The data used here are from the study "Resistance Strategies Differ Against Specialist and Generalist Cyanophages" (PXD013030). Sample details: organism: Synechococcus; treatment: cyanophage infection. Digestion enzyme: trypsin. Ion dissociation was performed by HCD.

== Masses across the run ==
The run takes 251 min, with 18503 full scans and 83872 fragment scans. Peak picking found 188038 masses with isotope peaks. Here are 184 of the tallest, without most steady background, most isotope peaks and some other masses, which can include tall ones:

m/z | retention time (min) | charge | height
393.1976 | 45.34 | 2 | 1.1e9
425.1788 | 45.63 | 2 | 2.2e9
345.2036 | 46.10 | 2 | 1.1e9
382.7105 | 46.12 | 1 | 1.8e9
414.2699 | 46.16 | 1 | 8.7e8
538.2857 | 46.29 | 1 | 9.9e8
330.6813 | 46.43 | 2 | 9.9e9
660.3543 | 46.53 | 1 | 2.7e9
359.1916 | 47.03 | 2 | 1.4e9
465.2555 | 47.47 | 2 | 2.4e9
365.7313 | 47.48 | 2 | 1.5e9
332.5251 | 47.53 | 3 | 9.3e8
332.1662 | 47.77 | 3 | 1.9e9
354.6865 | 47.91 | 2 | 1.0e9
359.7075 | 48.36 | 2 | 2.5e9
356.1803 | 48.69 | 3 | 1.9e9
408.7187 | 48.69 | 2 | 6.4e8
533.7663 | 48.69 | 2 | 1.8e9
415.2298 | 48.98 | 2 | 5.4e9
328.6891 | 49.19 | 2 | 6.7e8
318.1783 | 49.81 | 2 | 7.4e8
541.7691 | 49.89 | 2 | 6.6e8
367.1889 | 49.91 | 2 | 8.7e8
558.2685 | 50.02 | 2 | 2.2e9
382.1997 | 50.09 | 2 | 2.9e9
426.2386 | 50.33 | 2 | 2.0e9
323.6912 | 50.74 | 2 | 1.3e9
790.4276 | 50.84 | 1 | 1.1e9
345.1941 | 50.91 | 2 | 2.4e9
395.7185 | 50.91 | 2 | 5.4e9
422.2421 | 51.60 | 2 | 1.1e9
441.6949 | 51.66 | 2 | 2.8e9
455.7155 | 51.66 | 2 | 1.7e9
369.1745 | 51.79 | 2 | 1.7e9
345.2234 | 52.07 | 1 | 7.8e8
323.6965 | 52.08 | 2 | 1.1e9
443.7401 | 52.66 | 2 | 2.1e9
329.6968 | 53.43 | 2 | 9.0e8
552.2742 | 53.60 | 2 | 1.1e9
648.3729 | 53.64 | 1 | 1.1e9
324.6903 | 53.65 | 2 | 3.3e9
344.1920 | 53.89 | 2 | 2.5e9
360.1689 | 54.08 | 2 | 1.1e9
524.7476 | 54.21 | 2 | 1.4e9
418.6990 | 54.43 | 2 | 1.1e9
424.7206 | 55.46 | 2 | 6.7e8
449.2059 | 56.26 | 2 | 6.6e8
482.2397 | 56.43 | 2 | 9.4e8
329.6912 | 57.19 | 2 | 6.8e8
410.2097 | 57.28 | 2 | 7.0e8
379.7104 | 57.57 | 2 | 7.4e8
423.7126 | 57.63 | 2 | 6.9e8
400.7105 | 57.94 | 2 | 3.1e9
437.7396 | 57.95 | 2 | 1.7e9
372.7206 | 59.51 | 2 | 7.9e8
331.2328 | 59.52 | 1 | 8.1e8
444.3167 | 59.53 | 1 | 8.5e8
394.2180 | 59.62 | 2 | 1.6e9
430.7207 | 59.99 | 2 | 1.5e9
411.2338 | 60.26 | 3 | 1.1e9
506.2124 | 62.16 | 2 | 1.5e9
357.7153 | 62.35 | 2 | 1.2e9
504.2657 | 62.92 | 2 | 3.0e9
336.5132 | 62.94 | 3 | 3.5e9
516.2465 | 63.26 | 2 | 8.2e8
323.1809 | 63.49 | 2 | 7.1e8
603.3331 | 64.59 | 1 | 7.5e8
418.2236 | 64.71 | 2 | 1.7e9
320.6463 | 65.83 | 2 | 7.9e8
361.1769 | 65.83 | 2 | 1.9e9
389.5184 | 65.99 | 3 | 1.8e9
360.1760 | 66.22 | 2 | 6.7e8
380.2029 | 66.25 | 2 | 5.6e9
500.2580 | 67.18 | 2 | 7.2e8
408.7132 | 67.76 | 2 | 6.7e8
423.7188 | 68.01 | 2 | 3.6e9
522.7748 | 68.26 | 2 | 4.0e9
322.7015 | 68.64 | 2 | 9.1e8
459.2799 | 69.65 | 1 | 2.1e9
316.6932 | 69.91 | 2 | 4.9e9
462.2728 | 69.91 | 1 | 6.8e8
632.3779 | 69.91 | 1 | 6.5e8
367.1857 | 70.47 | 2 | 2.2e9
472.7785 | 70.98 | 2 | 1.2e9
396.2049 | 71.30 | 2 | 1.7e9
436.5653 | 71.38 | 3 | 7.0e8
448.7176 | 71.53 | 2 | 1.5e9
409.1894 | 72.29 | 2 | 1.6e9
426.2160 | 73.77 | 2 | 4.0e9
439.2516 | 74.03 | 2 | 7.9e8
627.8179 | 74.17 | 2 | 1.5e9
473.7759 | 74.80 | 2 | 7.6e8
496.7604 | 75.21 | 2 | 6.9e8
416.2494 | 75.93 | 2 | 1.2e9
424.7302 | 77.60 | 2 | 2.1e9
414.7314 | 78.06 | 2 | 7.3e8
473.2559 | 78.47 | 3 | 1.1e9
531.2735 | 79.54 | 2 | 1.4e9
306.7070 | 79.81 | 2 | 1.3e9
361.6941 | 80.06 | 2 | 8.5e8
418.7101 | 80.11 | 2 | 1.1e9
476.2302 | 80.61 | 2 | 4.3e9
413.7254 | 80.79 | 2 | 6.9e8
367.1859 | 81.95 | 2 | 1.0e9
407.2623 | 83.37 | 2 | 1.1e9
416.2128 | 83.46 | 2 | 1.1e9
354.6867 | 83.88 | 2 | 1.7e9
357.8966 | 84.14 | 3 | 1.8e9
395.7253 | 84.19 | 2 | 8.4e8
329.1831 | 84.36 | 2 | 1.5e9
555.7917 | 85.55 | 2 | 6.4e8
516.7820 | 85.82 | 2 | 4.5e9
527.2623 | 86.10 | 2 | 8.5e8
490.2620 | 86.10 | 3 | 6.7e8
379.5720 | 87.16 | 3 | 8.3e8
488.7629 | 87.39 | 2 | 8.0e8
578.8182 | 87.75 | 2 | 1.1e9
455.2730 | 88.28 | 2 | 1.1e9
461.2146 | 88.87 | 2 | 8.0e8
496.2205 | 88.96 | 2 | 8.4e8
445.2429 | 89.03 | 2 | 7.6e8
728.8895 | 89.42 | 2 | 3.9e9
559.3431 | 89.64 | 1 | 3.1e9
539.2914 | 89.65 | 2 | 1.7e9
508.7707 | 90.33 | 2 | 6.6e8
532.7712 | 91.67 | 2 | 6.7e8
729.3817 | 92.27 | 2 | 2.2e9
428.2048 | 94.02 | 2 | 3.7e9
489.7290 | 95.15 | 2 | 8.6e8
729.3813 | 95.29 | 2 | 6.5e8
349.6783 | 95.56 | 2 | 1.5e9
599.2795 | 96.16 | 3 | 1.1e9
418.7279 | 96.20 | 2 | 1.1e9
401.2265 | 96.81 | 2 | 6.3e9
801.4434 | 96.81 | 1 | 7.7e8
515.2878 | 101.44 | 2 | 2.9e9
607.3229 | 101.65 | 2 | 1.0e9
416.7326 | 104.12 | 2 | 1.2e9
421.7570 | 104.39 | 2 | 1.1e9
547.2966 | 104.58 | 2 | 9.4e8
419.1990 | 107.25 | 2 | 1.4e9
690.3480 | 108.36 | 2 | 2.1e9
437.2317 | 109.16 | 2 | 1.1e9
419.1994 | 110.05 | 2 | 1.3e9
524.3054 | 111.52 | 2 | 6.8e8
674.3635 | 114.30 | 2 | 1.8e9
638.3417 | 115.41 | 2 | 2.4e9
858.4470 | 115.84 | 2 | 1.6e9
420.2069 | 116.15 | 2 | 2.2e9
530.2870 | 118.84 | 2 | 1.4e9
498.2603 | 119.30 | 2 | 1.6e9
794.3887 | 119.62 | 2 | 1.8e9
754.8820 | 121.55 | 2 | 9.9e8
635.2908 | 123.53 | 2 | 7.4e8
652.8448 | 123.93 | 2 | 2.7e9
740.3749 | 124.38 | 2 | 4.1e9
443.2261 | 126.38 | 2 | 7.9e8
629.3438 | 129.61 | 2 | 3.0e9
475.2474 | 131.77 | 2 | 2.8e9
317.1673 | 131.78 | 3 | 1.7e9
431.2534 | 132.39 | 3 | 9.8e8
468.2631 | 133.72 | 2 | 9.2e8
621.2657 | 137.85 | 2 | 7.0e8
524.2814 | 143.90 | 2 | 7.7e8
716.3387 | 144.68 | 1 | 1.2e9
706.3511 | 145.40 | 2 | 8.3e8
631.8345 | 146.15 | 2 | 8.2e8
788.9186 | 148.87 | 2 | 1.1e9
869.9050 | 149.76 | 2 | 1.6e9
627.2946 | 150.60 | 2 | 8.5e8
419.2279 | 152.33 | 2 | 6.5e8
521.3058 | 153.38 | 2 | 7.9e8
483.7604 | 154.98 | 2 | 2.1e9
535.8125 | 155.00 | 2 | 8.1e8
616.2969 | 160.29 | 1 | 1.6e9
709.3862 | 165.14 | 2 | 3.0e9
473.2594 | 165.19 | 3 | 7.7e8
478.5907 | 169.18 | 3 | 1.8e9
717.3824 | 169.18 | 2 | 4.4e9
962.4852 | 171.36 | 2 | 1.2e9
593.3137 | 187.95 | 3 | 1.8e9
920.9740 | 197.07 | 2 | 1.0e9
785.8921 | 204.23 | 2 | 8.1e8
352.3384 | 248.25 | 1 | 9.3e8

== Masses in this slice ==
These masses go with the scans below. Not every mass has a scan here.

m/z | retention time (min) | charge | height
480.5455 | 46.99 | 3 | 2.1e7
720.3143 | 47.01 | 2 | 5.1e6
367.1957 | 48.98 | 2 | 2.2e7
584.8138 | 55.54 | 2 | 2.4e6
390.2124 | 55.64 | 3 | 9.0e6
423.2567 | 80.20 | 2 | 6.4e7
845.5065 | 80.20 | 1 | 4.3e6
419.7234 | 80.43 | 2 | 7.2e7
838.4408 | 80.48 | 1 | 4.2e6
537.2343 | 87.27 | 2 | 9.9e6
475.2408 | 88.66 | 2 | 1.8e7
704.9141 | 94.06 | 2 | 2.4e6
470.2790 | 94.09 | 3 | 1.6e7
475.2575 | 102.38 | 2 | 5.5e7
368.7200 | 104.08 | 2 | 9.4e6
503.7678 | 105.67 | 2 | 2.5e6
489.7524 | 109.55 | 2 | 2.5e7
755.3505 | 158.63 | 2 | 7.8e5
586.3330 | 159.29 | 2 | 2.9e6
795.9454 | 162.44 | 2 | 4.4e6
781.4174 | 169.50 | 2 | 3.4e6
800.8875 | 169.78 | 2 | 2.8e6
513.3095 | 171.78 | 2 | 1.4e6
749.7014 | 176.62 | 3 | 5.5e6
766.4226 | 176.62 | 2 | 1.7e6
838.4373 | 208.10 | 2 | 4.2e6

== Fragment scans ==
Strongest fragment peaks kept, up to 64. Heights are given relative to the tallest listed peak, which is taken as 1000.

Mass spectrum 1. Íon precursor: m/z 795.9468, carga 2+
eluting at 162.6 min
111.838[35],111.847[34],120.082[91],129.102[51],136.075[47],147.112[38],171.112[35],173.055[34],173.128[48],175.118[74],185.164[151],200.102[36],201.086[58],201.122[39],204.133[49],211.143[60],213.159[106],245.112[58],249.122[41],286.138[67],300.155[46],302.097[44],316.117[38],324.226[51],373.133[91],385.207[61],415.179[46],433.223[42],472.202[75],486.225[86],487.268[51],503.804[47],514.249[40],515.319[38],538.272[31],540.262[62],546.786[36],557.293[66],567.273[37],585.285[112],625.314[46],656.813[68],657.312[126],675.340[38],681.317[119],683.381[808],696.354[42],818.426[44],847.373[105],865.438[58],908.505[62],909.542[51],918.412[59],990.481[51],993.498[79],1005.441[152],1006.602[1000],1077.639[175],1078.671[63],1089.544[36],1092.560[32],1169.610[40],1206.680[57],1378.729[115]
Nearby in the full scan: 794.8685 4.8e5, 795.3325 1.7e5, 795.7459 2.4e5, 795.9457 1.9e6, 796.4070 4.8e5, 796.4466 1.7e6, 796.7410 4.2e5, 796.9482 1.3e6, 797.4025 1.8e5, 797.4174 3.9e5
Likeliest peptide: VLGDEAPLIPVGASPR (firm)
Identified fragments:
m/z 175.12: y1
m/z 683.38: y7
m/z 909.54: y9
m/z 1006.60: y10
m/z 503.80: y10^2
m/z 1077.64: y11
m/z 1206.68: y12
m/z 1378.73: y14
m/z 213.16: b2
m/z 385.21: b4
m/z 514.25: b5
m/z 585.29: b6
m/z 908.51: b9
m/z 567.27: b6-H2O
m/z 185.16: a2
m/z 557.29: a6
m/z 171.11: internal LG
m/z 173.06: internal GD
m/z 201.09: internal EA
m/z 211.14: internal PL
m/z 286.14: internal LGD
m/z 302.10: internal GDE
m/z 324.23: internal PLI
m/z 373.13: internal GDEA
m/z 415.18: internal LGDE

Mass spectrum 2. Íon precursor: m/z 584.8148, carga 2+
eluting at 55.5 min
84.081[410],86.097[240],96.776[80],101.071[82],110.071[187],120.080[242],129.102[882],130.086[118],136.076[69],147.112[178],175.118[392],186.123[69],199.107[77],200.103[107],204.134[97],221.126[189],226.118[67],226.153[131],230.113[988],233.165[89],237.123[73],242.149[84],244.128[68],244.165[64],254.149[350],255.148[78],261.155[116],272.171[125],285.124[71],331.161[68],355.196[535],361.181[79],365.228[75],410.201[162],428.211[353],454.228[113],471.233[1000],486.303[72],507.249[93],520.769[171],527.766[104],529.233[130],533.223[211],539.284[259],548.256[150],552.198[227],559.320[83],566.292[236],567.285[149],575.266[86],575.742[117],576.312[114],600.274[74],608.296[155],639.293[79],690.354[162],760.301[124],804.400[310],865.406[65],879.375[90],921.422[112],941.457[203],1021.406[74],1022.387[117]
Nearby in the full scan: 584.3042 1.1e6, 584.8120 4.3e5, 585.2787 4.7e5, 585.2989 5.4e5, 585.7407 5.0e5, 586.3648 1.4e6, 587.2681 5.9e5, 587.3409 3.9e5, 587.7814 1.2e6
Likeliest peptide: KVHNMVVGER (firm)
Identified fragments:
m/z 175.12: y1
m/z 361.18: y3
m/z 559.32: y5
m/z 690.35: y6
m/z 804.40: y7
m/z 941.46: y8
m/z 471.23: y8^2
m/z 520.77: y9^2
m/z 365.23: b3
m/z 355.20: b6^2
m/z 84.08: immonium K-NH3
m/z 110.07: immonium H

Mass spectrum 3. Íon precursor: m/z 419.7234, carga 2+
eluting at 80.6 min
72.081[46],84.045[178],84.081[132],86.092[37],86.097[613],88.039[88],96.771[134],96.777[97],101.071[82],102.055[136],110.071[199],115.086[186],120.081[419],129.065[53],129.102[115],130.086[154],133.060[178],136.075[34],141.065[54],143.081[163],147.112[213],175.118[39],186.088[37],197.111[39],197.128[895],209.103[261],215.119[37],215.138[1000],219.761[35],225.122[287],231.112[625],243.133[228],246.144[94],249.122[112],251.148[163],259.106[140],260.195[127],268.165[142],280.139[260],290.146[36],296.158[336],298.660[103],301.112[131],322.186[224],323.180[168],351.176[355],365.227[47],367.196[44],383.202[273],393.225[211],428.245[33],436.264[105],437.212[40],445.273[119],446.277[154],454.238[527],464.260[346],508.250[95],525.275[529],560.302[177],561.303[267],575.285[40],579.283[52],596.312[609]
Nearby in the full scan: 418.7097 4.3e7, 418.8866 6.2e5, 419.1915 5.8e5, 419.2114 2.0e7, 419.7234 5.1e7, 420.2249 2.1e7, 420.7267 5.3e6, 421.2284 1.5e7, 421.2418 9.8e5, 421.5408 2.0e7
Likeliest peptide: ELAAAHLN (good)
Identified fragments:
m/z 133.06: y1
m/z 246.14: y2
m/z 383.20: y3
m/z 454.24: y4
m/z 525.28: y5
m/z 596.31: y6
m/z 298.66: y6^2
m/z 243.13: b2
m/z 437.21: y4-NH3
m/z 508.25: y5-NH3
m/z 579.28: y6-NH3
m/z 290.15: y6-NH3^2
m/z 225.12: b2-H2O
m/z 296.16: b3-H2O
m/z 367.20: b4-H2O
m/z 575.29: b6-H2O
m/z 102.06: a1
m/z 215.14: a2
m/z 115.09: internal AA-CO
m/z 143.08: internal AA
m/z 209.10: internal AH
m/z 251.15: internal HL
m/z 280.14: internal AAH
m/z 322.19: internal AHL
m/z 351.18: internal AAAH
m/z 393.23: internal AAHL
m/z 84.05: immonium E-H2O
m/z 86.10: immonium L/I
m/z 110.07: immonium H

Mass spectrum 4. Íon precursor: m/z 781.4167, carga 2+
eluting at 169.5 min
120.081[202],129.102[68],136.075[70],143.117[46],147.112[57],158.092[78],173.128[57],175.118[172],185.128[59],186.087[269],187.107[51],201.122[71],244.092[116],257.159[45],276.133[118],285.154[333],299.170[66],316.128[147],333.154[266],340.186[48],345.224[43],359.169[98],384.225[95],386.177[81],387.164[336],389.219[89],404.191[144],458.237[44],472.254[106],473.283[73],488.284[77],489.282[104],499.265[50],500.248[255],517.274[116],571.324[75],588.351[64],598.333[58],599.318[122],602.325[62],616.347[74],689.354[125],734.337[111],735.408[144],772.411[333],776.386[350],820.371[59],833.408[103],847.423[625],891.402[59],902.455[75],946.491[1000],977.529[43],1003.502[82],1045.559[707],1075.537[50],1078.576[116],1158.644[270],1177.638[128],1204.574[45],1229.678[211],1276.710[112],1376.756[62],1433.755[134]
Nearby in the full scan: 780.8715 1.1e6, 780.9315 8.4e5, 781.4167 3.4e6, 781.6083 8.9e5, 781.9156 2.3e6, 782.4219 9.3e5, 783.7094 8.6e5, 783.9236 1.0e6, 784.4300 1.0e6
Likeliest peptide: QGFALVVASSEQGLR (firm)
Identified fragments:
m/z 175.12: y1
m/z 345.22: y3
m/z 473.28: y4
m/z 602.33: y5
m/z 689.35: y6
m/z 776.39: y7
m/z 847.42: y8
m/z 946.49: y9
m/z 1045.56: y10
m/z 1158.64: y11
m/z 1229.68: y12
m/z 1376.76: y13
m/z 186.09: b2
m/z 333.15: b3
m/z 404.19: b4
m/z 517.27: b5
m/z 616.35: b6
m/z 316.13: b3-NH3
m/z 386.18: b4-H2O
m/z 387.16: b4-NH3
m/z 499.27: b5-H2O
m/z 500.25: b5-NH3
m/z 598.33: b6-H2O
m/z 599.32: b6-NH3
m/z 158.09: a2
m/z 489.28: a5
m/z 588.35: a6
m/z 772.41: precursor-H2O^2
m/z 185.13: internal AL
m/z 276.13: internal GFA
m/z 299.17: internal QGL
m/z 389.22: internal GFAL
m/z 120.08: immonium F

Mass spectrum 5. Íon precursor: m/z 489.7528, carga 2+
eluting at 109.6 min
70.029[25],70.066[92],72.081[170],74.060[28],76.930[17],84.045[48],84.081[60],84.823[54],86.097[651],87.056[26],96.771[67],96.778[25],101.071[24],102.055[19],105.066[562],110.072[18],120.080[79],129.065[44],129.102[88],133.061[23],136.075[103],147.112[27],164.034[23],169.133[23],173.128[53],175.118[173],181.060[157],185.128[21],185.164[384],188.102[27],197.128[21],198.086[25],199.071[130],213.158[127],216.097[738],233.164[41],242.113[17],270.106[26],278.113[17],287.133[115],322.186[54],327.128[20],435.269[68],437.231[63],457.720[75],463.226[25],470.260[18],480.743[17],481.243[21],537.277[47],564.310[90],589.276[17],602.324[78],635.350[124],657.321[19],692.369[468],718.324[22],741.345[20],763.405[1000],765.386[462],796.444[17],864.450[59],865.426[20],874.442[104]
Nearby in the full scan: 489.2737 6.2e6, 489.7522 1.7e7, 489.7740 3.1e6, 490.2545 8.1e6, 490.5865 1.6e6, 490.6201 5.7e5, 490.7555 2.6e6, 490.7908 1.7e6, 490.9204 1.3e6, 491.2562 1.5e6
Likeliest peptide: SQAGAELFR (firm)
Identified fragments:
m/z 175.12: y1
m/z 322.19: y2
m/z 435.27: y3
m/z 564.31: y4
m/z 635.35: y5
m/z 692.37: y6
m/z 763.41: y7
m/z 216.10: b2
m/z 287.13: b3
m/z 657.32: b7
m/z 874.44: y8-NH3
m/z 437.23: y8-H2O^2
m/z 198.09: b2-H2O
m/z 199.07: b2-NH3
m/z 270.11: b3-NH3
m/z 327.13: b4-NH3
m/z 188.10: a2
m/z 480.74: precursor-H2O^2
m/z 481.24: precursor-NH3^2
m/z 129.07: internal AG
m/z 84.05: immonium E-H2O
m/z 86.10: immonium L/I
m/z 101.07: immonium Q
m/z 102.06: immonium E
m/z 120.08: immonium F

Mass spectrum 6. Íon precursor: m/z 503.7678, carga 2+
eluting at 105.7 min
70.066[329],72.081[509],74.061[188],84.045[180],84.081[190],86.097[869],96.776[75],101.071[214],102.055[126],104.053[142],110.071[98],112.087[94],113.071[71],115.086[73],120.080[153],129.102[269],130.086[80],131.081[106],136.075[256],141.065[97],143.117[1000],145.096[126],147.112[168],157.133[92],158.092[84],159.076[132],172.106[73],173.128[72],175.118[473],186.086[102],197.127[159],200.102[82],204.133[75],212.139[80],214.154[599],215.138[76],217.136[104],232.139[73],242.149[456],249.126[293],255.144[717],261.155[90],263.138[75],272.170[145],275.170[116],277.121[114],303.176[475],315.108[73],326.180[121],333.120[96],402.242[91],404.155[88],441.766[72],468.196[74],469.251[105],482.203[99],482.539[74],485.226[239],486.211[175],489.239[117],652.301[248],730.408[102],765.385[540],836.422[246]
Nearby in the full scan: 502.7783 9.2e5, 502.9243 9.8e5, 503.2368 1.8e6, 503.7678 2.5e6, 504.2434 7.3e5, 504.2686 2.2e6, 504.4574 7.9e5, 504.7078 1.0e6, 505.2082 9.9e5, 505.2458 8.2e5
Likeliest peptide: [Carbamidomethyl]-LALYADQR (good)
Identified fragments:
m/z 175.12: y1
m/z 303.18: y2
m/z 489.24: y4
m/z 652.30: y5
m/z 765.39: y6
m/z 836.42: y7
m/z 242.15: b2
m/z 158.09: y1-NH3
m/z 143.12: a1
m/z 214.15: a2
m/z 84.05: immonium Q-NH3
m/z 86.10: immonium L/I
m/z 101.07: immonium Q
m/z 112.09: immonium R-NH3
m/z 136.08: immonium Y

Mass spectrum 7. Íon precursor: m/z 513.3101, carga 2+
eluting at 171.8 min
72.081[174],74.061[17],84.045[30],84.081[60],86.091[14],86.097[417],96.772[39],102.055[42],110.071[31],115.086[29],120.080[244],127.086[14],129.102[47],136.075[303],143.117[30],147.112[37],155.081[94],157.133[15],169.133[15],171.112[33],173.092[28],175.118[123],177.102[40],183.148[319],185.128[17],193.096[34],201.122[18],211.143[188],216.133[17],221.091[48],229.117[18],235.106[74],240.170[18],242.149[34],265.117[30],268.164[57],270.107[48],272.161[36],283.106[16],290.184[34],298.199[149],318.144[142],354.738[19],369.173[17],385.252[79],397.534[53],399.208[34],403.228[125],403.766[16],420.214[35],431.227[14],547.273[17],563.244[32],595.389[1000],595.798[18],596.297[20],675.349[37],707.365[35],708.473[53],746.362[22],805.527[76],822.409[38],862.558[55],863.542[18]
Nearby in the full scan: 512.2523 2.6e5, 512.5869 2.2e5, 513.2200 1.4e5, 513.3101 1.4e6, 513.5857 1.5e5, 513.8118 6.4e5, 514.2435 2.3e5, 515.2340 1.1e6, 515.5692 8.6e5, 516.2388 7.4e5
Likeliest peptide: YGPLPLPLR (firm)
Identified fragments:
m/z 175.12: y1
m/z 385.25: y3
m/z 595.39: y5
m/z 298.20: y5^2
m/z 708.47: y6
m/z 354.74: y6^2
m/z 805.53: y7
m/z 221.09: b2
m/z 318.14: b3
m/z 431.23: b4
m/z 193.10: a2
m/z 127.09: internal GP-CO
m/z 155.08: internal GP
m/z 183.15: internal PL-CO
m/z 211.14: internal PL
m/z 268.16: internal GPL
m/z 86.10: immonium L/I
m/z 136.08: immonium Y

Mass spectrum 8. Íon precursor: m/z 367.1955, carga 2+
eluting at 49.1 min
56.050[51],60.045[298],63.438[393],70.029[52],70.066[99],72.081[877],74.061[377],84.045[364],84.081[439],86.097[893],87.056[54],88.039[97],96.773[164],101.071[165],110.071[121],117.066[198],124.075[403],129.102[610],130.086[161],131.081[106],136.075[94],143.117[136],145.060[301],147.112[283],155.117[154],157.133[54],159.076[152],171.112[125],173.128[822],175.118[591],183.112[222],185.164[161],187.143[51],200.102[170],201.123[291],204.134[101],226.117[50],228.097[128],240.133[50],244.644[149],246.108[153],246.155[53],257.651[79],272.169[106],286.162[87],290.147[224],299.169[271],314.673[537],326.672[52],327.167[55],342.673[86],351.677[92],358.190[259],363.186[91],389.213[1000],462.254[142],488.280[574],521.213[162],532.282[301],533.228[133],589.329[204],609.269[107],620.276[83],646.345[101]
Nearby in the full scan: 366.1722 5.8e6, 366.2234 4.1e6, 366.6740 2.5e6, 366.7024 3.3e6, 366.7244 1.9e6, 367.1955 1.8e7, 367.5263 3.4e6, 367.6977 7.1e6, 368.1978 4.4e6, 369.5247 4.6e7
Likeliest peptide: SGTVVDR (firm)
Identified fragments:
m/z 175.12: y1
m/z 290.15: y2
m/z 389.21: y3
m/z 488.28: y4
m/z 244.64: y4^2
m/z 589.33: y5
m/z 646.35: y6
m/z 145.06: b2
m/z 246.11: b3
m/z 286.16: y5-H2O^2
m/z 314.67: y6-H2O^2
m/z 228.10: b3-H2O
m/z 327.17: b4-H2O
m/z 60.05: a1
m/z 117.07: a2
m/z 358.19: precursor-H2O^2
m/z 72.08: immonium V
m/z 74.06: immonium T
m/z 88.04: immonium D

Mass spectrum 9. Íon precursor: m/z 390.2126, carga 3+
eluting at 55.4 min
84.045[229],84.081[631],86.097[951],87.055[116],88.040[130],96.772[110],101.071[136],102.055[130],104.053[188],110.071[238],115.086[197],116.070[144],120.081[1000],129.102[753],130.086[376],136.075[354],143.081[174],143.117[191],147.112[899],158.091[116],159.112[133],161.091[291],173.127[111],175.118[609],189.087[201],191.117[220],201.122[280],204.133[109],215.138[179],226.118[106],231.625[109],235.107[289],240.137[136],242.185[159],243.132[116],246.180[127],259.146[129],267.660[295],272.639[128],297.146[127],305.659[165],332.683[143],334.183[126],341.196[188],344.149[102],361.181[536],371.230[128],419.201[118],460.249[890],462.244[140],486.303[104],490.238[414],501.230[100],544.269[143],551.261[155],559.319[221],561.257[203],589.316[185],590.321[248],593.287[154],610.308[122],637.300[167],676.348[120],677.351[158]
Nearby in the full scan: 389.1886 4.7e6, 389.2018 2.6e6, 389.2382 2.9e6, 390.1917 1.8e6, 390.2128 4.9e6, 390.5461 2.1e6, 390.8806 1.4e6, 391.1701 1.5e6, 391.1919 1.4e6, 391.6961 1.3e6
The same neutral mass as scan 2, at another charge and at about the same time. Recurring here: scan 2's y1, y3 and y5.
Likeliest peptide: KVHNMVVGER (firm)
Identified fragments:
m/z 175.12: y1
m/z 361.18: y3
m/z 460.25: y4
m/z 559.32: y5
m/z 240.14: b4^2
m/z 610.31: b5
m/z 305.66: b5^2
m/z 158.09: y1-NH3
m/z 462.24: b4-NH3
m/z 231.63: b4-NH3^2
m/z 593.29: b5-NH3
m/z 297.15: b5-NH3^2
m/z 84.05: immonium E-H2O
m/z 84.08: immonium K-NH3
m/z 87.06: immonium N
m/z 102.06: immonium E
m/z 104.05: immonium M
m/z 110.07: immonium H

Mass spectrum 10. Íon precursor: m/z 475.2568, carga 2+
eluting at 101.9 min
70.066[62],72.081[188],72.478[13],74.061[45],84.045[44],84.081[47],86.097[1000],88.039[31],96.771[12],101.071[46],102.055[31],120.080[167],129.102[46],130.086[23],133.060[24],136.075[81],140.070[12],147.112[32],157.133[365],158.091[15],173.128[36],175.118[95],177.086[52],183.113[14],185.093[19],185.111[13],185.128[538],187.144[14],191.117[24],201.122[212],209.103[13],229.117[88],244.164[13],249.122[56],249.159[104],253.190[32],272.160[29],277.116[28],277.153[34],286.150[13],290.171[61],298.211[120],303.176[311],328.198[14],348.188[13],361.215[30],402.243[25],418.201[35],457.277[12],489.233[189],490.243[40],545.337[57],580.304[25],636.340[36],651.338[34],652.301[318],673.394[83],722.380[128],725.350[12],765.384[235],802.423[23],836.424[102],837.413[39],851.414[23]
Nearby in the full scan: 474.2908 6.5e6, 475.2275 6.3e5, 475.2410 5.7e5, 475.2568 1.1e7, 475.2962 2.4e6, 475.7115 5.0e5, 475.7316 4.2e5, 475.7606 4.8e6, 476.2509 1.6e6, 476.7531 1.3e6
Against scan 6, this peptide measures about 57.02 Da lighter. Shared peaks include scan 6's y1, y2, y5, y6 and y7. Shifted by that mass: scan 6's b2 to 185.13.
Likeliest peptide: LALYADQR (firm)
Identified fragments:
m/z 175.12: y1
m/z 303.18: y2
m/z 418.20: y3
m/z 652.30: y5
m/z 765.38: y6
m/z 836.42: y7
m/z 185.13: b2
m/z 298.21: b3
m/z 158.09: y1-NH3
m/z 286.15: y2-NH3
m/z 157.13: a2
m/z 249.16: internal LY-CO
m/z 277.15: internal LY
m/z 348.19: internal ALY
m/z 84.05: immonium Q-NH3
m/z 86.10: immonium L/I
m/z 88.04: immonium D
m/z 101.07: immonium Q
m/z 136.08: immonium Y

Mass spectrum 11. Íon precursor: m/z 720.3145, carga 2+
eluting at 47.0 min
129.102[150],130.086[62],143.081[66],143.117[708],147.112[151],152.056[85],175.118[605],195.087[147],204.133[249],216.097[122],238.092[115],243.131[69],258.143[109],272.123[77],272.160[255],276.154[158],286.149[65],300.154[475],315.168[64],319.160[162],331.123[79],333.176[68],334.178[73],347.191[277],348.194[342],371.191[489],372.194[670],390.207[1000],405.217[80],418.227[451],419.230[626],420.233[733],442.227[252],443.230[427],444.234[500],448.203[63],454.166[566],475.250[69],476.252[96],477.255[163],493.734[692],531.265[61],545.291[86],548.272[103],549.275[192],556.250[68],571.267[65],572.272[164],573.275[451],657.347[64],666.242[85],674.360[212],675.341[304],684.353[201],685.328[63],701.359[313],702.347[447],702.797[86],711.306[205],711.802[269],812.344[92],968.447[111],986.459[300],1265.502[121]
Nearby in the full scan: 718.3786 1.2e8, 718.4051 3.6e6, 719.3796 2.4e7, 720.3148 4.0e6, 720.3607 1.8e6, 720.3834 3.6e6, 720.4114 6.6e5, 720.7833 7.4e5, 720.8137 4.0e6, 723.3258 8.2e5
Likeliest peptide: GHSGDPDNDRVDR (good)
Identified fragments:
m/z 175.12: y1
m/z 986.46: y8
m/z 493.73: y8^2
m/z 195.09: b2
m/z 454.17: b5
m/z 666.24: b7
m/z 1265.50: b12
m/z 968.45: y8-H2O
m/z 711.31: precursor-H2O^2
m/z 711.80: precursor-NH3^2

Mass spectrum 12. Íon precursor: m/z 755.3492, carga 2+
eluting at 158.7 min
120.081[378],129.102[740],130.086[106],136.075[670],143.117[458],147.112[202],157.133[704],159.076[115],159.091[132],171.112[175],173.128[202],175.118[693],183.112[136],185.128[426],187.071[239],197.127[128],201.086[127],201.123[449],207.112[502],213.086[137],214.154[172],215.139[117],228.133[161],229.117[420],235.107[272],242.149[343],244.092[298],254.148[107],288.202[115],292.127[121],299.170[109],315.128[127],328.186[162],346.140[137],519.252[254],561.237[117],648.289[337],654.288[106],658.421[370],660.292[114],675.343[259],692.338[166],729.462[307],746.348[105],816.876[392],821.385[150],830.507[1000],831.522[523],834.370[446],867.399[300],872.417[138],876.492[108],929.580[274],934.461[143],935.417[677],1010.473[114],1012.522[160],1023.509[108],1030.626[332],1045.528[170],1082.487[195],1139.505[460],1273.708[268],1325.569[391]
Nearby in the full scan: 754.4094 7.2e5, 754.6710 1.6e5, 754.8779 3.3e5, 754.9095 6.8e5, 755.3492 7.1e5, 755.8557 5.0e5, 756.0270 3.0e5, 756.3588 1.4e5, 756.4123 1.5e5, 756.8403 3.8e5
Likeliest peptide: ALGEGFTWETQDR (firm)
Identified fragments:
m/z 175.12: y1
m/z 519.25: y4
m/z 648.29: y5
m/z 834.37: y6
m/z 935.42: y7
m/z 1082.49: y8
m/z 1139.51: y9
m/z 1325.57: y11
m/z 185.13: b2
m/z 242.15: b3
m/z 654.29: y11-H2O^2
m/z 157.13: a2
m/z 214.15: a3
m/z 746.35: precursor-H2O^2
m/z 244.09: internal GEG
m/z 120.08: immonium F
m/z 159.09: immonium W

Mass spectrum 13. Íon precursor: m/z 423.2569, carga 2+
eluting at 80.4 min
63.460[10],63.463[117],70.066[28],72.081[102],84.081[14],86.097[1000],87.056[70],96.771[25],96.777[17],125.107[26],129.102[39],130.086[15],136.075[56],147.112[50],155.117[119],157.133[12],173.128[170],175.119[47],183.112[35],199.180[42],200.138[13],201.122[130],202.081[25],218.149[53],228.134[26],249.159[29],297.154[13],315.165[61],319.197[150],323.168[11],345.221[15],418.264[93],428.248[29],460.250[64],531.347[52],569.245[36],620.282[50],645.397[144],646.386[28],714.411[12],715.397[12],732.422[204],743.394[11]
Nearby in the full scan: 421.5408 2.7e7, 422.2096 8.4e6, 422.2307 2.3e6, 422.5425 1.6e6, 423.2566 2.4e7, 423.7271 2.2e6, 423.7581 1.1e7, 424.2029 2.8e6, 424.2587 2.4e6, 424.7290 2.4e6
Likeliest peptide: LSNLVTAK (firm)
Identified fragments:
m/z 147.11: y1
m/z 218.15: y2
m/z 319.20: y3
m/z 418.26: y4
m/z 531.35: y5
m/z 645.40: y6
m/z 732.42: y7
m/z 201.12: b2
m/z 315.17: b3
m/z 428.25: b4
m/z 129.10: y1-H2O
m/z 130.09: y1-NH3
m/z 200.14: y2-H2O
m/z 714.41: y7-H2O
m/z 715.40: y7-NH3
m/z 183.11: b2-H2O
m/z 297.15: b3-H2O
m/z 173.13: a2
m/z 202.08: internal SN
m/z 228.13: internal NL
m/z 72.08: immonium V
m/z 84.08: immonium K-NH3
m/z 86.10: immonium L/I
m/z 87.06: immonium N

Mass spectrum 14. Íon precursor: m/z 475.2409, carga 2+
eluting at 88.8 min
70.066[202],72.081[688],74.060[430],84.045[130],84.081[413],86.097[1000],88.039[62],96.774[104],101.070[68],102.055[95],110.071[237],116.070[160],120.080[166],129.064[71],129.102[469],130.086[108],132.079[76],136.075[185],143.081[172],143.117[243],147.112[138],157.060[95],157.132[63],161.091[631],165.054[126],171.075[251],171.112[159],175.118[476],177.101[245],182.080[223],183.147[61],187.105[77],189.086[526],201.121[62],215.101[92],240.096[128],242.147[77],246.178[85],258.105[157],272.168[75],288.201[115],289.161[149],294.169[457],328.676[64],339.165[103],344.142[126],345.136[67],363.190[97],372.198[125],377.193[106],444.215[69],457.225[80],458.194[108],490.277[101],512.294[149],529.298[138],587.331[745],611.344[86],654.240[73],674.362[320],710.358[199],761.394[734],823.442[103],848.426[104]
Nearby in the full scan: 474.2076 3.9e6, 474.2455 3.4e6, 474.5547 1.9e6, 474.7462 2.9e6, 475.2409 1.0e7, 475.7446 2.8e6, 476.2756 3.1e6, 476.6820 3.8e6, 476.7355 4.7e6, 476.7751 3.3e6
Likeliest peptide: TSSSPLAMR (firm)
Identified fragments:
m/z 175.12: y1
m/z 377.19: y3
m/z 490.28: y4
m/z 587.33: y5
m/z 294.17: y5^2
m/z 674.36: y6
m/z 761.39: y7
m/z 848.43: y8
m/z 189.09: b2
m/z 328.68: y6-H2O^2
m/z 372.20: y7-H2O^2
m/z 171.08: b2-H2O
m/z 258.11: b3-H2O
m/z 345.14: b4-H2O
m/z 74.06: a1
m/z 161.09: a2
m/z 70.07: immonium P
m/z 86.10: immonium L/I

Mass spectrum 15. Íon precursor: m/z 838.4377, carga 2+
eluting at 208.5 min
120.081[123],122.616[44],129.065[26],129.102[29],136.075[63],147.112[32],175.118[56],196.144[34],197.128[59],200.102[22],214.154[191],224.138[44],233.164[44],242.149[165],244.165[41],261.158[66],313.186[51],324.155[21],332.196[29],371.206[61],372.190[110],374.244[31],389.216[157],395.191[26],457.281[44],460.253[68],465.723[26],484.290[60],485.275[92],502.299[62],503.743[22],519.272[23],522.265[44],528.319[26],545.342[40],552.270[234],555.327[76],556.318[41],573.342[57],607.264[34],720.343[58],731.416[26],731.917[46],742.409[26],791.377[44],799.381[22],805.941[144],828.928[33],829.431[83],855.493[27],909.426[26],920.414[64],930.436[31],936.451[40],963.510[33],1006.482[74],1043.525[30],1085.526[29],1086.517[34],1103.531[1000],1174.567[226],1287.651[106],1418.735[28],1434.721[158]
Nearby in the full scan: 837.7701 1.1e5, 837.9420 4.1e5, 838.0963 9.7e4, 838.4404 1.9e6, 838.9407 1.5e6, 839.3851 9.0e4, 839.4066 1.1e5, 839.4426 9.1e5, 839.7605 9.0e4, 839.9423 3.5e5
Likeliest peptide: QIFLAPPSFEELER (firm)
Identified fragments:
m/z 175.12: y1
m/z 909.43: y7
m/z 1006.48: y8
m/z 503.74: y8^2
m/z 1103.53: y9
m/z 552.27: y9^2
m/z 1174.57: y10
m/z 1287.65: y11
m/z 1434.72: y12
m/z 242.15: b2
m/z 389.22: b3
m/z 502.30: b4
m/z 573.34: b5
m/z 1085.53: y9-H2O
m/z 224.14: b2-H2O
m/z 371.21: b3-H2O
m/z 372.19: b3-NH3
m/z 484.29: b4-H2O
m/z 485.28: b4-NH3
m/z 555.33: b5-H2O
m/z 214.15: a2
m/z 545.34: a5
m/z 829.43: precursor-H2O^2
m/z 233.16: internal IF-CO
m/z 261.16: internal IF
m/z 332.20: internal FLA
m/z 374.24: internal IFL
m/z 120.08: immonium F

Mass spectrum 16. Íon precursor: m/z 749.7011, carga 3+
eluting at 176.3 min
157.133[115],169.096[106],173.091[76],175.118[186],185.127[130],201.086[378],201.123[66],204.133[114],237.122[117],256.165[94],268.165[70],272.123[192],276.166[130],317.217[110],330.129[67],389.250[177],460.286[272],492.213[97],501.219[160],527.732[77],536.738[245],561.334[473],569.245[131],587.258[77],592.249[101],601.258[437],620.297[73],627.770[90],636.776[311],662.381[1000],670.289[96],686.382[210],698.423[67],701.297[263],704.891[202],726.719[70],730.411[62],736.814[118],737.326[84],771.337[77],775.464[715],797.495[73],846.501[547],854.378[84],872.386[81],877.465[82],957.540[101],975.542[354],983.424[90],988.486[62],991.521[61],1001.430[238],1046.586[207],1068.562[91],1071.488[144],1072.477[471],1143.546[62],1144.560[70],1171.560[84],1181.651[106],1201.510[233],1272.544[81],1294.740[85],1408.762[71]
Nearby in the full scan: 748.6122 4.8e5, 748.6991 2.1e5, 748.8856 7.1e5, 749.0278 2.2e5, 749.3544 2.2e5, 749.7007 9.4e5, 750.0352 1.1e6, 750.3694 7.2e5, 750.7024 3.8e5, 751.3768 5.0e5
Likeliest peptide: AC[Carbamidomethyl]THVTTTEAEAEALTTAITR (firm)
Identified fragments:
m/z 175.12: y1
m/z 276.17: y2
m/z 389.25: y3
m/z 460.29: y4
m/z 561.33: y5
m/z 662.38: y6
m/z 775.46: y7
m/z 846.50: y8
m/z 975.54: y9
m/z 1046.59: y10
m/z 569.25: b5
m/z 670.29: b6
m/z 771.34: b7
m/z 872.39: b8
m/z 1001.43: b9
m/z 501.22: b9^2
m/z 1072.48: b10
m/z 536.74: b10^2
m/z 1201.51: b11
m/z 601.26: b11^2
m/z 1272.54: b12
m/z 636.78: b12^2
m/z 701.30: b13^2
m/z 736.81: b14^2
m/z 957.54: y9-H2O
m/z 854.38: b8-H2O
m/z 983.42: b9-H2O
m/z 492.21: b9-H2O^2
m/z 527.73: b10-H2O^2
m/z 592.25: b11-H2O^2
m/z 627.77: b12-H2O^2
m/z 157.13: internal AL-CO
m/z 173.09: internal TA
m/z 185.13: internal AL
m/z 201.09: internal EA
m/z 201.12: internal VT
m/z 272.12: internal AEA
m/z 330.13: internal EAE

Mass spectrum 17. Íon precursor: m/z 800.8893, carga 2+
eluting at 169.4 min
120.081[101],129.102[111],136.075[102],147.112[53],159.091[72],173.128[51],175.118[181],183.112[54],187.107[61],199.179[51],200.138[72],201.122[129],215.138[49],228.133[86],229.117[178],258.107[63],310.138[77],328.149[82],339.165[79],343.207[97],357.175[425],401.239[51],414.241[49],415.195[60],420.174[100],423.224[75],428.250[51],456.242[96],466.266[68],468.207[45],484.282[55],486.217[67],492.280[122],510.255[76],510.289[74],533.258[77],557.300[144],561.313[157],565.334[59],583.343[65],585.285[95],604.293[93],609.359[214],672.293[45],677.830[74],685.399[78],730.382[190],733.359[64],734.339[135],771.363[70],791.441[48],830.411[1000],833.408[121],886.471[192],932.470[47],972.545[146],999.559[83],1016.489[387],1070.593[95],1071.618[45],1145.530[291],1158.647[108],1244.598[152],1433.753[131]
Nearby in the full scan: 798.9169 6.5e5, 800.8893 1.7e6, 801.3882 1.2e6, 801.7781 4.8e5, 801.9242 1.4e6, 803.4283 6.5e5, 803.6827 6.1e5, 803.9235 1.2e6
Likeliest peptide: VEQVEWPGDFAPAR (firm)
Identified fragments:
m/z 175.12: y1
m/z 343.21: y3
m/z 414.24: y4
m/z 561.31: y5
m/z 733.36: y7
m/z 830.41: y8
m/z 1016.49: y9
m/z 1145.53: y10
m/z 1244.60: y11
m/z 229.12: b2
m/z 357.18: b3
m/z 456.24: b4
m/z 585.29: b5
m/z 771.36: b6
m/z 677.83: y12-H2O^2
m/z 339.17: b3-H2O
m/z 201.12: a2
m/z 428.25: a4
m/z 200.14: internal QV-CO
m/z 228.13: internal QV
m/z 258.11: internal EQ
m/z 415.20: internal VEW
m/z 486.22: internal EQVE
m/z 120.08: immonium F
m/z 159.09: immonium W

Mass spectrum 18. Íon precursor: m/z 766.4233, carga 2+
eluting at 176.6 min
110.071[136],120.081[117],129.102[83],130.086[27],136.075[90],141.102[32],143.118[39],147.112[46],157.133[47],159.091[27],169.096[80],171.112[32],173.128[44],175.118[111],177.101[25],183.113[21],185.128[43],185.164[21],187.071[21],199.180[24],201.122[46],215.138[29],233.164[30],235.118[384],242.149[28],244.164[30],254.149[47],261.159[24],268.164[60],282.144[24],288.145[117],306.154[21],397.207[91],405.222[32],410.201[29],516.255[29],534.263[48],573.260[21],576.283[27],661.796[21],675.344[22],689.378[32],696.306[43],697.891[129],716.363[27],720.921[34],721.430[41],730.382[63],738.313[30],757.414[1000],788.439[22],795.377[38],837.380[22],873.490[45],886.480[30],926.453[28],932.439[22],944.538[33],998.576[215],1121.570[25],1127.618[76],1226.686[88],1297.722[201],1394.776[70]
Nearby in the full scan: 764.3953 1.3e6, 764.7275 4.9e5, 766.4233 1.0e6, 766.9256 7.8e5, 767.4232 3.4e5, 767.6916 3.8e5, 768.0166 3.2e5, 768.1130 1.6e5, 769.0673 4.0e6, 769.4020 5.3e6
Likeliest peptide: HPAVEPLVLSAWGR (firm)
Identified fragments:
m/z 175.12: y1
m/z 576.28: y5
m/z 788.44: y7
m/z 998.58: y9
m/z 1127.62: y10
m/z 1226.69: y11
m/z 1297.72: y12
m/z 1394.78: y13
m/z 697.89: y13^2
m/z 235.12: b2
m/z 306.15: b3
m/z 405.22: b4
m/z 534.26: b5
m/z 288.15: b3-H2O
m/z 516.26: b5-H2O
m/z 757.41: precursor-H2O^2
m/z 141.10: internal PA-CO
m/z 143.12: internal AV-CO
m/z 169.10: internal PA
m/z 171.11: internal AV
m/z 173.13: internal LS-CO
m/z 183.11: internal LS-H2O
m/z 201.12: internal LS
m/z 268.16: internal PAV
m/z 397.21: internal PAVE
m/z 110.07: immonium H
m/z 159.09: immonium W

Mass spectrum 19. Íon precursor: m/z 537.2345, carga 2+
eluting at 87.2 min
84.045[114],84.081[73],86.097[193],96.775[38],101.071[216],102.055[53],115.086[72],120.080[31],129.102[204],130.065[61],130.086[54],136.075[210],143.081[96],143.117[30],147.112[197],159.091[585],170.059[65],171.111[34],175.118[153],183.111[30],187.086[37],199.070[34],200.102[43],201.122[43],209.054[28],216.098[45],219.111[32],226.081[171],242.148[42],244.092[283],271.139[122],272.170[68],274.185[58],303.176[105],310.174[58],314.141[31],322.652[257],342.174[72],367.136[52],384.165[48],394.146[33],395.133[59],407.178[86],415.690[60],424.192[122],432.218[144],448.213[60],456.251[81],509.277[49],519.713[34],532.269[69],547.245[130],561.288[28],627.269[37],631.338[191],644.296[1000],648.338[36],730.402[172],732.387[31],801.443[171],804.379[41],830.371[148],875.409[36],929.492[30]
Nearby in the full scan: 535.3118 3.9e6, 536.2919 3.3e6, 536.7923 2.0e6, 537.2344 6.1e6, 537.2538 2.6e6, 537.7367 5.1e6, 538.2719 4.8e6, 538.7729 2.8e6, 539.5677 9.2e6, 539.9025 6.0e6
Likeliest peptide: ENWPDEQR (firm)
Identified fragments:
m/z 175.12: y1
m/z 303.18: y2
m/z 432.22: y3
m/z 547.25: y4
m/z 644.30: y5
m/z 322.65: y5^2
m/z 830.37: y6
m/z 415.69: y6^2
m/z 244.09: b2
m/z 627.27: y5-NH3
m/z 314.14: y5-NH3^2
m/z 407.18: y6-NH3^2
m/z 226.08: b2-H2O
m/z 102.06: a1
m/z 216.10: a2
m/z 84.05: immonium E-H2O
m/z 101.07: immonium Q
m/z 159.09: immonium W

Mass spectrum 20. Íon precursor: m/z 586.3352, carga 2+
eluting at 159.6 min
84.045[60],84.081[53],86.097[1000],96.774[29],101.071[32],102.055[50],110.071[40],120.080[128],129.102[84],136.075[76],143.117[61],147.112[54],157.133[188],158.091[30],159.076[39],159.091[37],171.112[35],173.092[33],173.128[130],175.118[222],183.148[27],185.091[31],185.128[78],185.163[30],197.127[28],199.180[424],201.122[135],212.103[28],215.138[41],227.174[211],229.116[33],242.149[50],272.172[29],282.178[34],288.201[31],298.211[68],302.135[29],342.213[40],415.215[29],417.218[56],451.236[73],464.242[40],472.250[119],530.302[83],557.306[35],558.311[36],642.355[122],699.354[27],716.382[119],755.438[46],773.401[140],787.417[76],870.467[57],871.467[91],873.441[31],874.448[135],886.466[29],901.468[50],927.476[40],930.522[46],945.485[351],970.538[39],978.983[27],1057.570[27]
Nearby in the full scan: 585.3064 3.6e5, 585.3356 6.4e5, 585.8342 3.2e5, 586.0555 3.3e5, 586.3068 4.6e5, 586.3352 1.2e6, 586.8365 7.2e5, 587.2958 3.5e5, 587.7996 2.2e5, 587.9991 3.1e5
Likeliest peptide: LIATGWINAGR (good)
Identified fragments:
m/z 175.12: y1
m/z 417.22: y4
m/z 530.30: y5
m/z 716.38: y6
m/z 773.40: y7
m/z 874.45: y8
m/z 945.49: y9
m/z 227.17: b2
m/z 298.21: b3
m/z 642.36: b6
m/z 755.44: b7
m/z 158.09: y1-NH3
m/z 699.35: y6-NH3
m/z 927.48: y9-H2O
m/z 464.24: y9-H2O^2
m/z 199.18: a2
m/z 157.13: internal IA-CO
m/z 159.08: internal TG
m/z 173.09: internal AT
m/z 185.13: internal IA
m/z 86.10: immonium L/I
m/z 159.09: immonium W

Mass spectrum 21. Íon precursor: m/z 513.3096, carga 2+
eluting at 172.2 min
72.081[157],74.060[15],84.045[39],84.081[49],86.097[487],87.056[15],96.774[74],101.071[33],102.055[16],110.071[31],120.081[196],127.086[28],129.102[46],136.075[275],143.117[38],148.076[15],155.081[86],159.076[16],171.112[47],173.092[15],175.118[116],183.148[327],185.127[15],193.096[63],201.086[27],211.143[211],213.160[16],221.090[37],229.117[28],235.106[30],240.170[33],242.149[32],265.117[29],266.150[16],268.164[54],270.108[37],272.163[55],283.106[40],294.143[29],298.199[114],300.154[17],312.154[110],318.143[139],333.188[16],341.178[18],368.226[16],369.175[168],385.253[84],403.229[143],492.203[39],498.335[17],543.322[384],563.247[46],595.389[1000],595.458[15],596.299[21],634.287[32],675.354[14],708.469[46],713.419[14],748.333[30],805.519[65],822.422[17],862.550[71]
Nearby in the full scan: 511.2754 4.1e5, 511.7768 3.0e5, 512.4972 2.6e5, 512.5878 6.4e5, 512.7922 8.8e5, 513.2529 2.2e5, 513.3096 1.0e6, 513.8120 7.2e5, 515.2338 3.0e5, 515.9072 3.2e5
Same precursor as scan 7 and at about the same time. Recurring here: scan 7's b2, b3, y1, y3, y5, y5^2, y6 and y7.
Likeliest peptide: YGPLPLPLR (firm)
Identified fragments:
m/z 175.12: y1
m/z 385.25: y3
m/z 498.34: y4
m/z 595.39: y5
m/z 298.20: y5^2
m/z 708.47: y6
m/z 805.52: y7
m/z 862.55: y8
m/z 221.09: b2
m/z 318.14: b3
m/z 368.23: y3-NH3
m/z 193.10: a2
m/z 127.09: internal GP-CO
m/z 155.08: internal GP
m/z 183.15: internal PL-CO
m/z 211.14: internal PL
m/z 268.16: internal GPL
m/z 86.10: immonium L/I
m/z 136.08: immonium Y

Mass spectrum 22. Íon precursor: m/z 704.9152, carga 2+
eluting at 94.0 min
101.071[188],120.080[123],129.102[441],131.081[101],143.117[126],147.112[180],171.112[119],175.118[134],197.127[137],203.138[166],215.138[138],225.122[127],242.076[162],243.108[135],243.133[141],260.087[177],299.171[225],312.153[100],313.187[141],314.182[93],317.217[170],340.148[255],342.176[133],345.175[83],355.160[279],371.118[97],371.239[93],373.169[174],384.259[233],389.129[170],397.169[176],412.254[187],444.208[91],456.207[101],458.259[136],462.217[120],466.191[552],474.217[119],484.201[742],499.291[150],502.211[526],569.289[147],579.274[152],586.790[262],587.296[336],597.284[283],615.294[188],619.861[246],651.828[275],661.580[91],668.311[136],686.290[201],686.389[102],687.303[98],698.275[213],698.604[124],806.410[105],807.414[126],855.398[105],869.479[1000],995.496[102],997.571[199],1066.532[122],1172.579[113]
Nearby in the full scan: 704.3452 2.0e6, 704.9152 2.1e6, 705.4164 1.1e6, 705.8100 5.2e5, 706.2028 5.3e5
Likeliest peptide: AVAGLKPSQSVPVR (good)
Identified fragments:
m/z 175.12: y1
m/z 371.24: y3
m/z 869.48: y8
m/z 997.57: y9
m/z 499.29: y9^2
m/z 619.86: y12^2
m/z 171.11: b2
m/z 299.17: b4
m/z 412.25: b5
m/z 143.12: a2
m/z 384.26: a5
m/z 101.07: immonium Q

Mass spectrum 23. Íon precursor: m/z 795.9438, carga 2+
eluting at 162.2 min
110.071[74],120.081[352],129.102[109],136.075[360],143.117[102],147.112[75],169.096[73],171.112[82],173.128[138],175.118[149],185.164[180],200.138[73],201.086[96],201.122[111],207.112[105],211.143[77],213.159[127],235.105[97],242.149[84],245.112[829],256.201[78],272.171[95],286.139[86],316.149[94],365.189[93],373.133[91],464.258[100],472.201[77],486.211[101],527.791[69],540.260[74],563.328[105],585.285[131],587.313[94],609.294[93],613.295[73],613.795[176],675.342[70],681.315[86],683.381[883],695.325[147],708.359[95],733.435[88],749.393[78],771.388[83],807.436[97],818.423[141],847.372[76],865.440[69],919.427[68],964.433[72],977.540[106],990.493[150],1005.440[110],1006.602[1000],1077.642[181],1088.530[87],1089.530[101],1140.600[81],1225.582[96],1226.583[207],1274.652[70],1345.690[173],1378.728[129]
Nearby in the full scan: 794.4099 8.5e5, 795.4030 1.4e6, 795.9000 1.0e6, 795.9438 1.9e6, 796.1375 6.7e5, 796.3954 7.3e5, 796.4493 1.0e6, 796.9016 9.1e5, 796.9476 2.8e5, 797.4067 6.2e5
Same precursor as scan 1 and at about the same time. Shared peaks include that scan's b2, b6, y1, y7, y10, y11 and y14.
Likeliest peptide: VLGDEAPLIPVGASPR (good)
Identified fragments:
m/z 175.12: y1
m/z 272.17: y2
m/z 683.38: y7
m/z 1006.60: y10
m/z 1077.64: y11
m/z 1378.73: y14
m/z 213.16: b2
m/z 585.29: b6
m/z 185.16: a2
m/z 286.14: internal LGD
m/z 373.13: internal GDEA

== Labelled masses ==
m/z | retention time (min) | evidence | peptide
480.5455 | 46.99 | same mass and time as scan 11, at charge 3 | GHSGDPDNDRVDR
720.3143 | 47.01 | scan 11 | GHSGDPDNDRVDR
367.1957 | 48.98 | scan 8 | SGTVVDR
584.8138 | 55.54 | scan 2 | KVHNMVVGER
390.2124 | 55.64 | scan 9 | KVHNMVVGER
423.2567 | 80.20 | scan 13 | LSNLVTAK
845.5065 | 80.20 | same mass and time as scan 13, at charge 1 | LSNLVTAK
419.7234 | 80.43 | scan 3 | ELAAAHLN
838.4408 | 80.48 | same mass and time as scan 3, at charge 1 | ELAAAHLN
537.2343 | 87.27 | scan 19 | ENWPDEQR
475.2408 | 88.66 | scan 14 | TSSSPLAMR
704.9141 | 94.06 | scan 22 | AVAGLKPSQSVPVR
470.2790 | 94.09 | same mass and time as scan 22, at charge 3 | AVAGLKPSQSVPVR
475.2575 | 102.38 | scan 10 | LALYADQR
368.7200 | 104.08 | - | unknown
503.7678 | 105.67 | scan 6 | [Carbamidomethyl]-LALYADQR
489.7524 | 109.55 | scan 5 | SQAGAELFR
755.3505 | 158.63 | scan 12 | ALGEGFTWETQDR
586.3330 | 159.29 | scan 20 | LIATGWINAGR
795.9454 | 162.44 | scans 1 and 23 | VLGDEAPLIPVGASPR
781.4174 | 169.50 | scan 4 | QGFALVVASSEQGLR
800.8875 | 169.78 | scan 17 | VEQVEWPGDFAPAR
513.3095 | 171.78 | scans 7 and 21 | YGPLPLPLR
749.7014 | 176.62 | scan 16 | AC[Carbamidomethyl]THVTTTEAEAEALTTAITR
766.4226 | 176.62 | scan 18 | HPAVEPLVLSAWGR
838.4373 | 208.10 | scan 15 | QIFLAPPSFEELER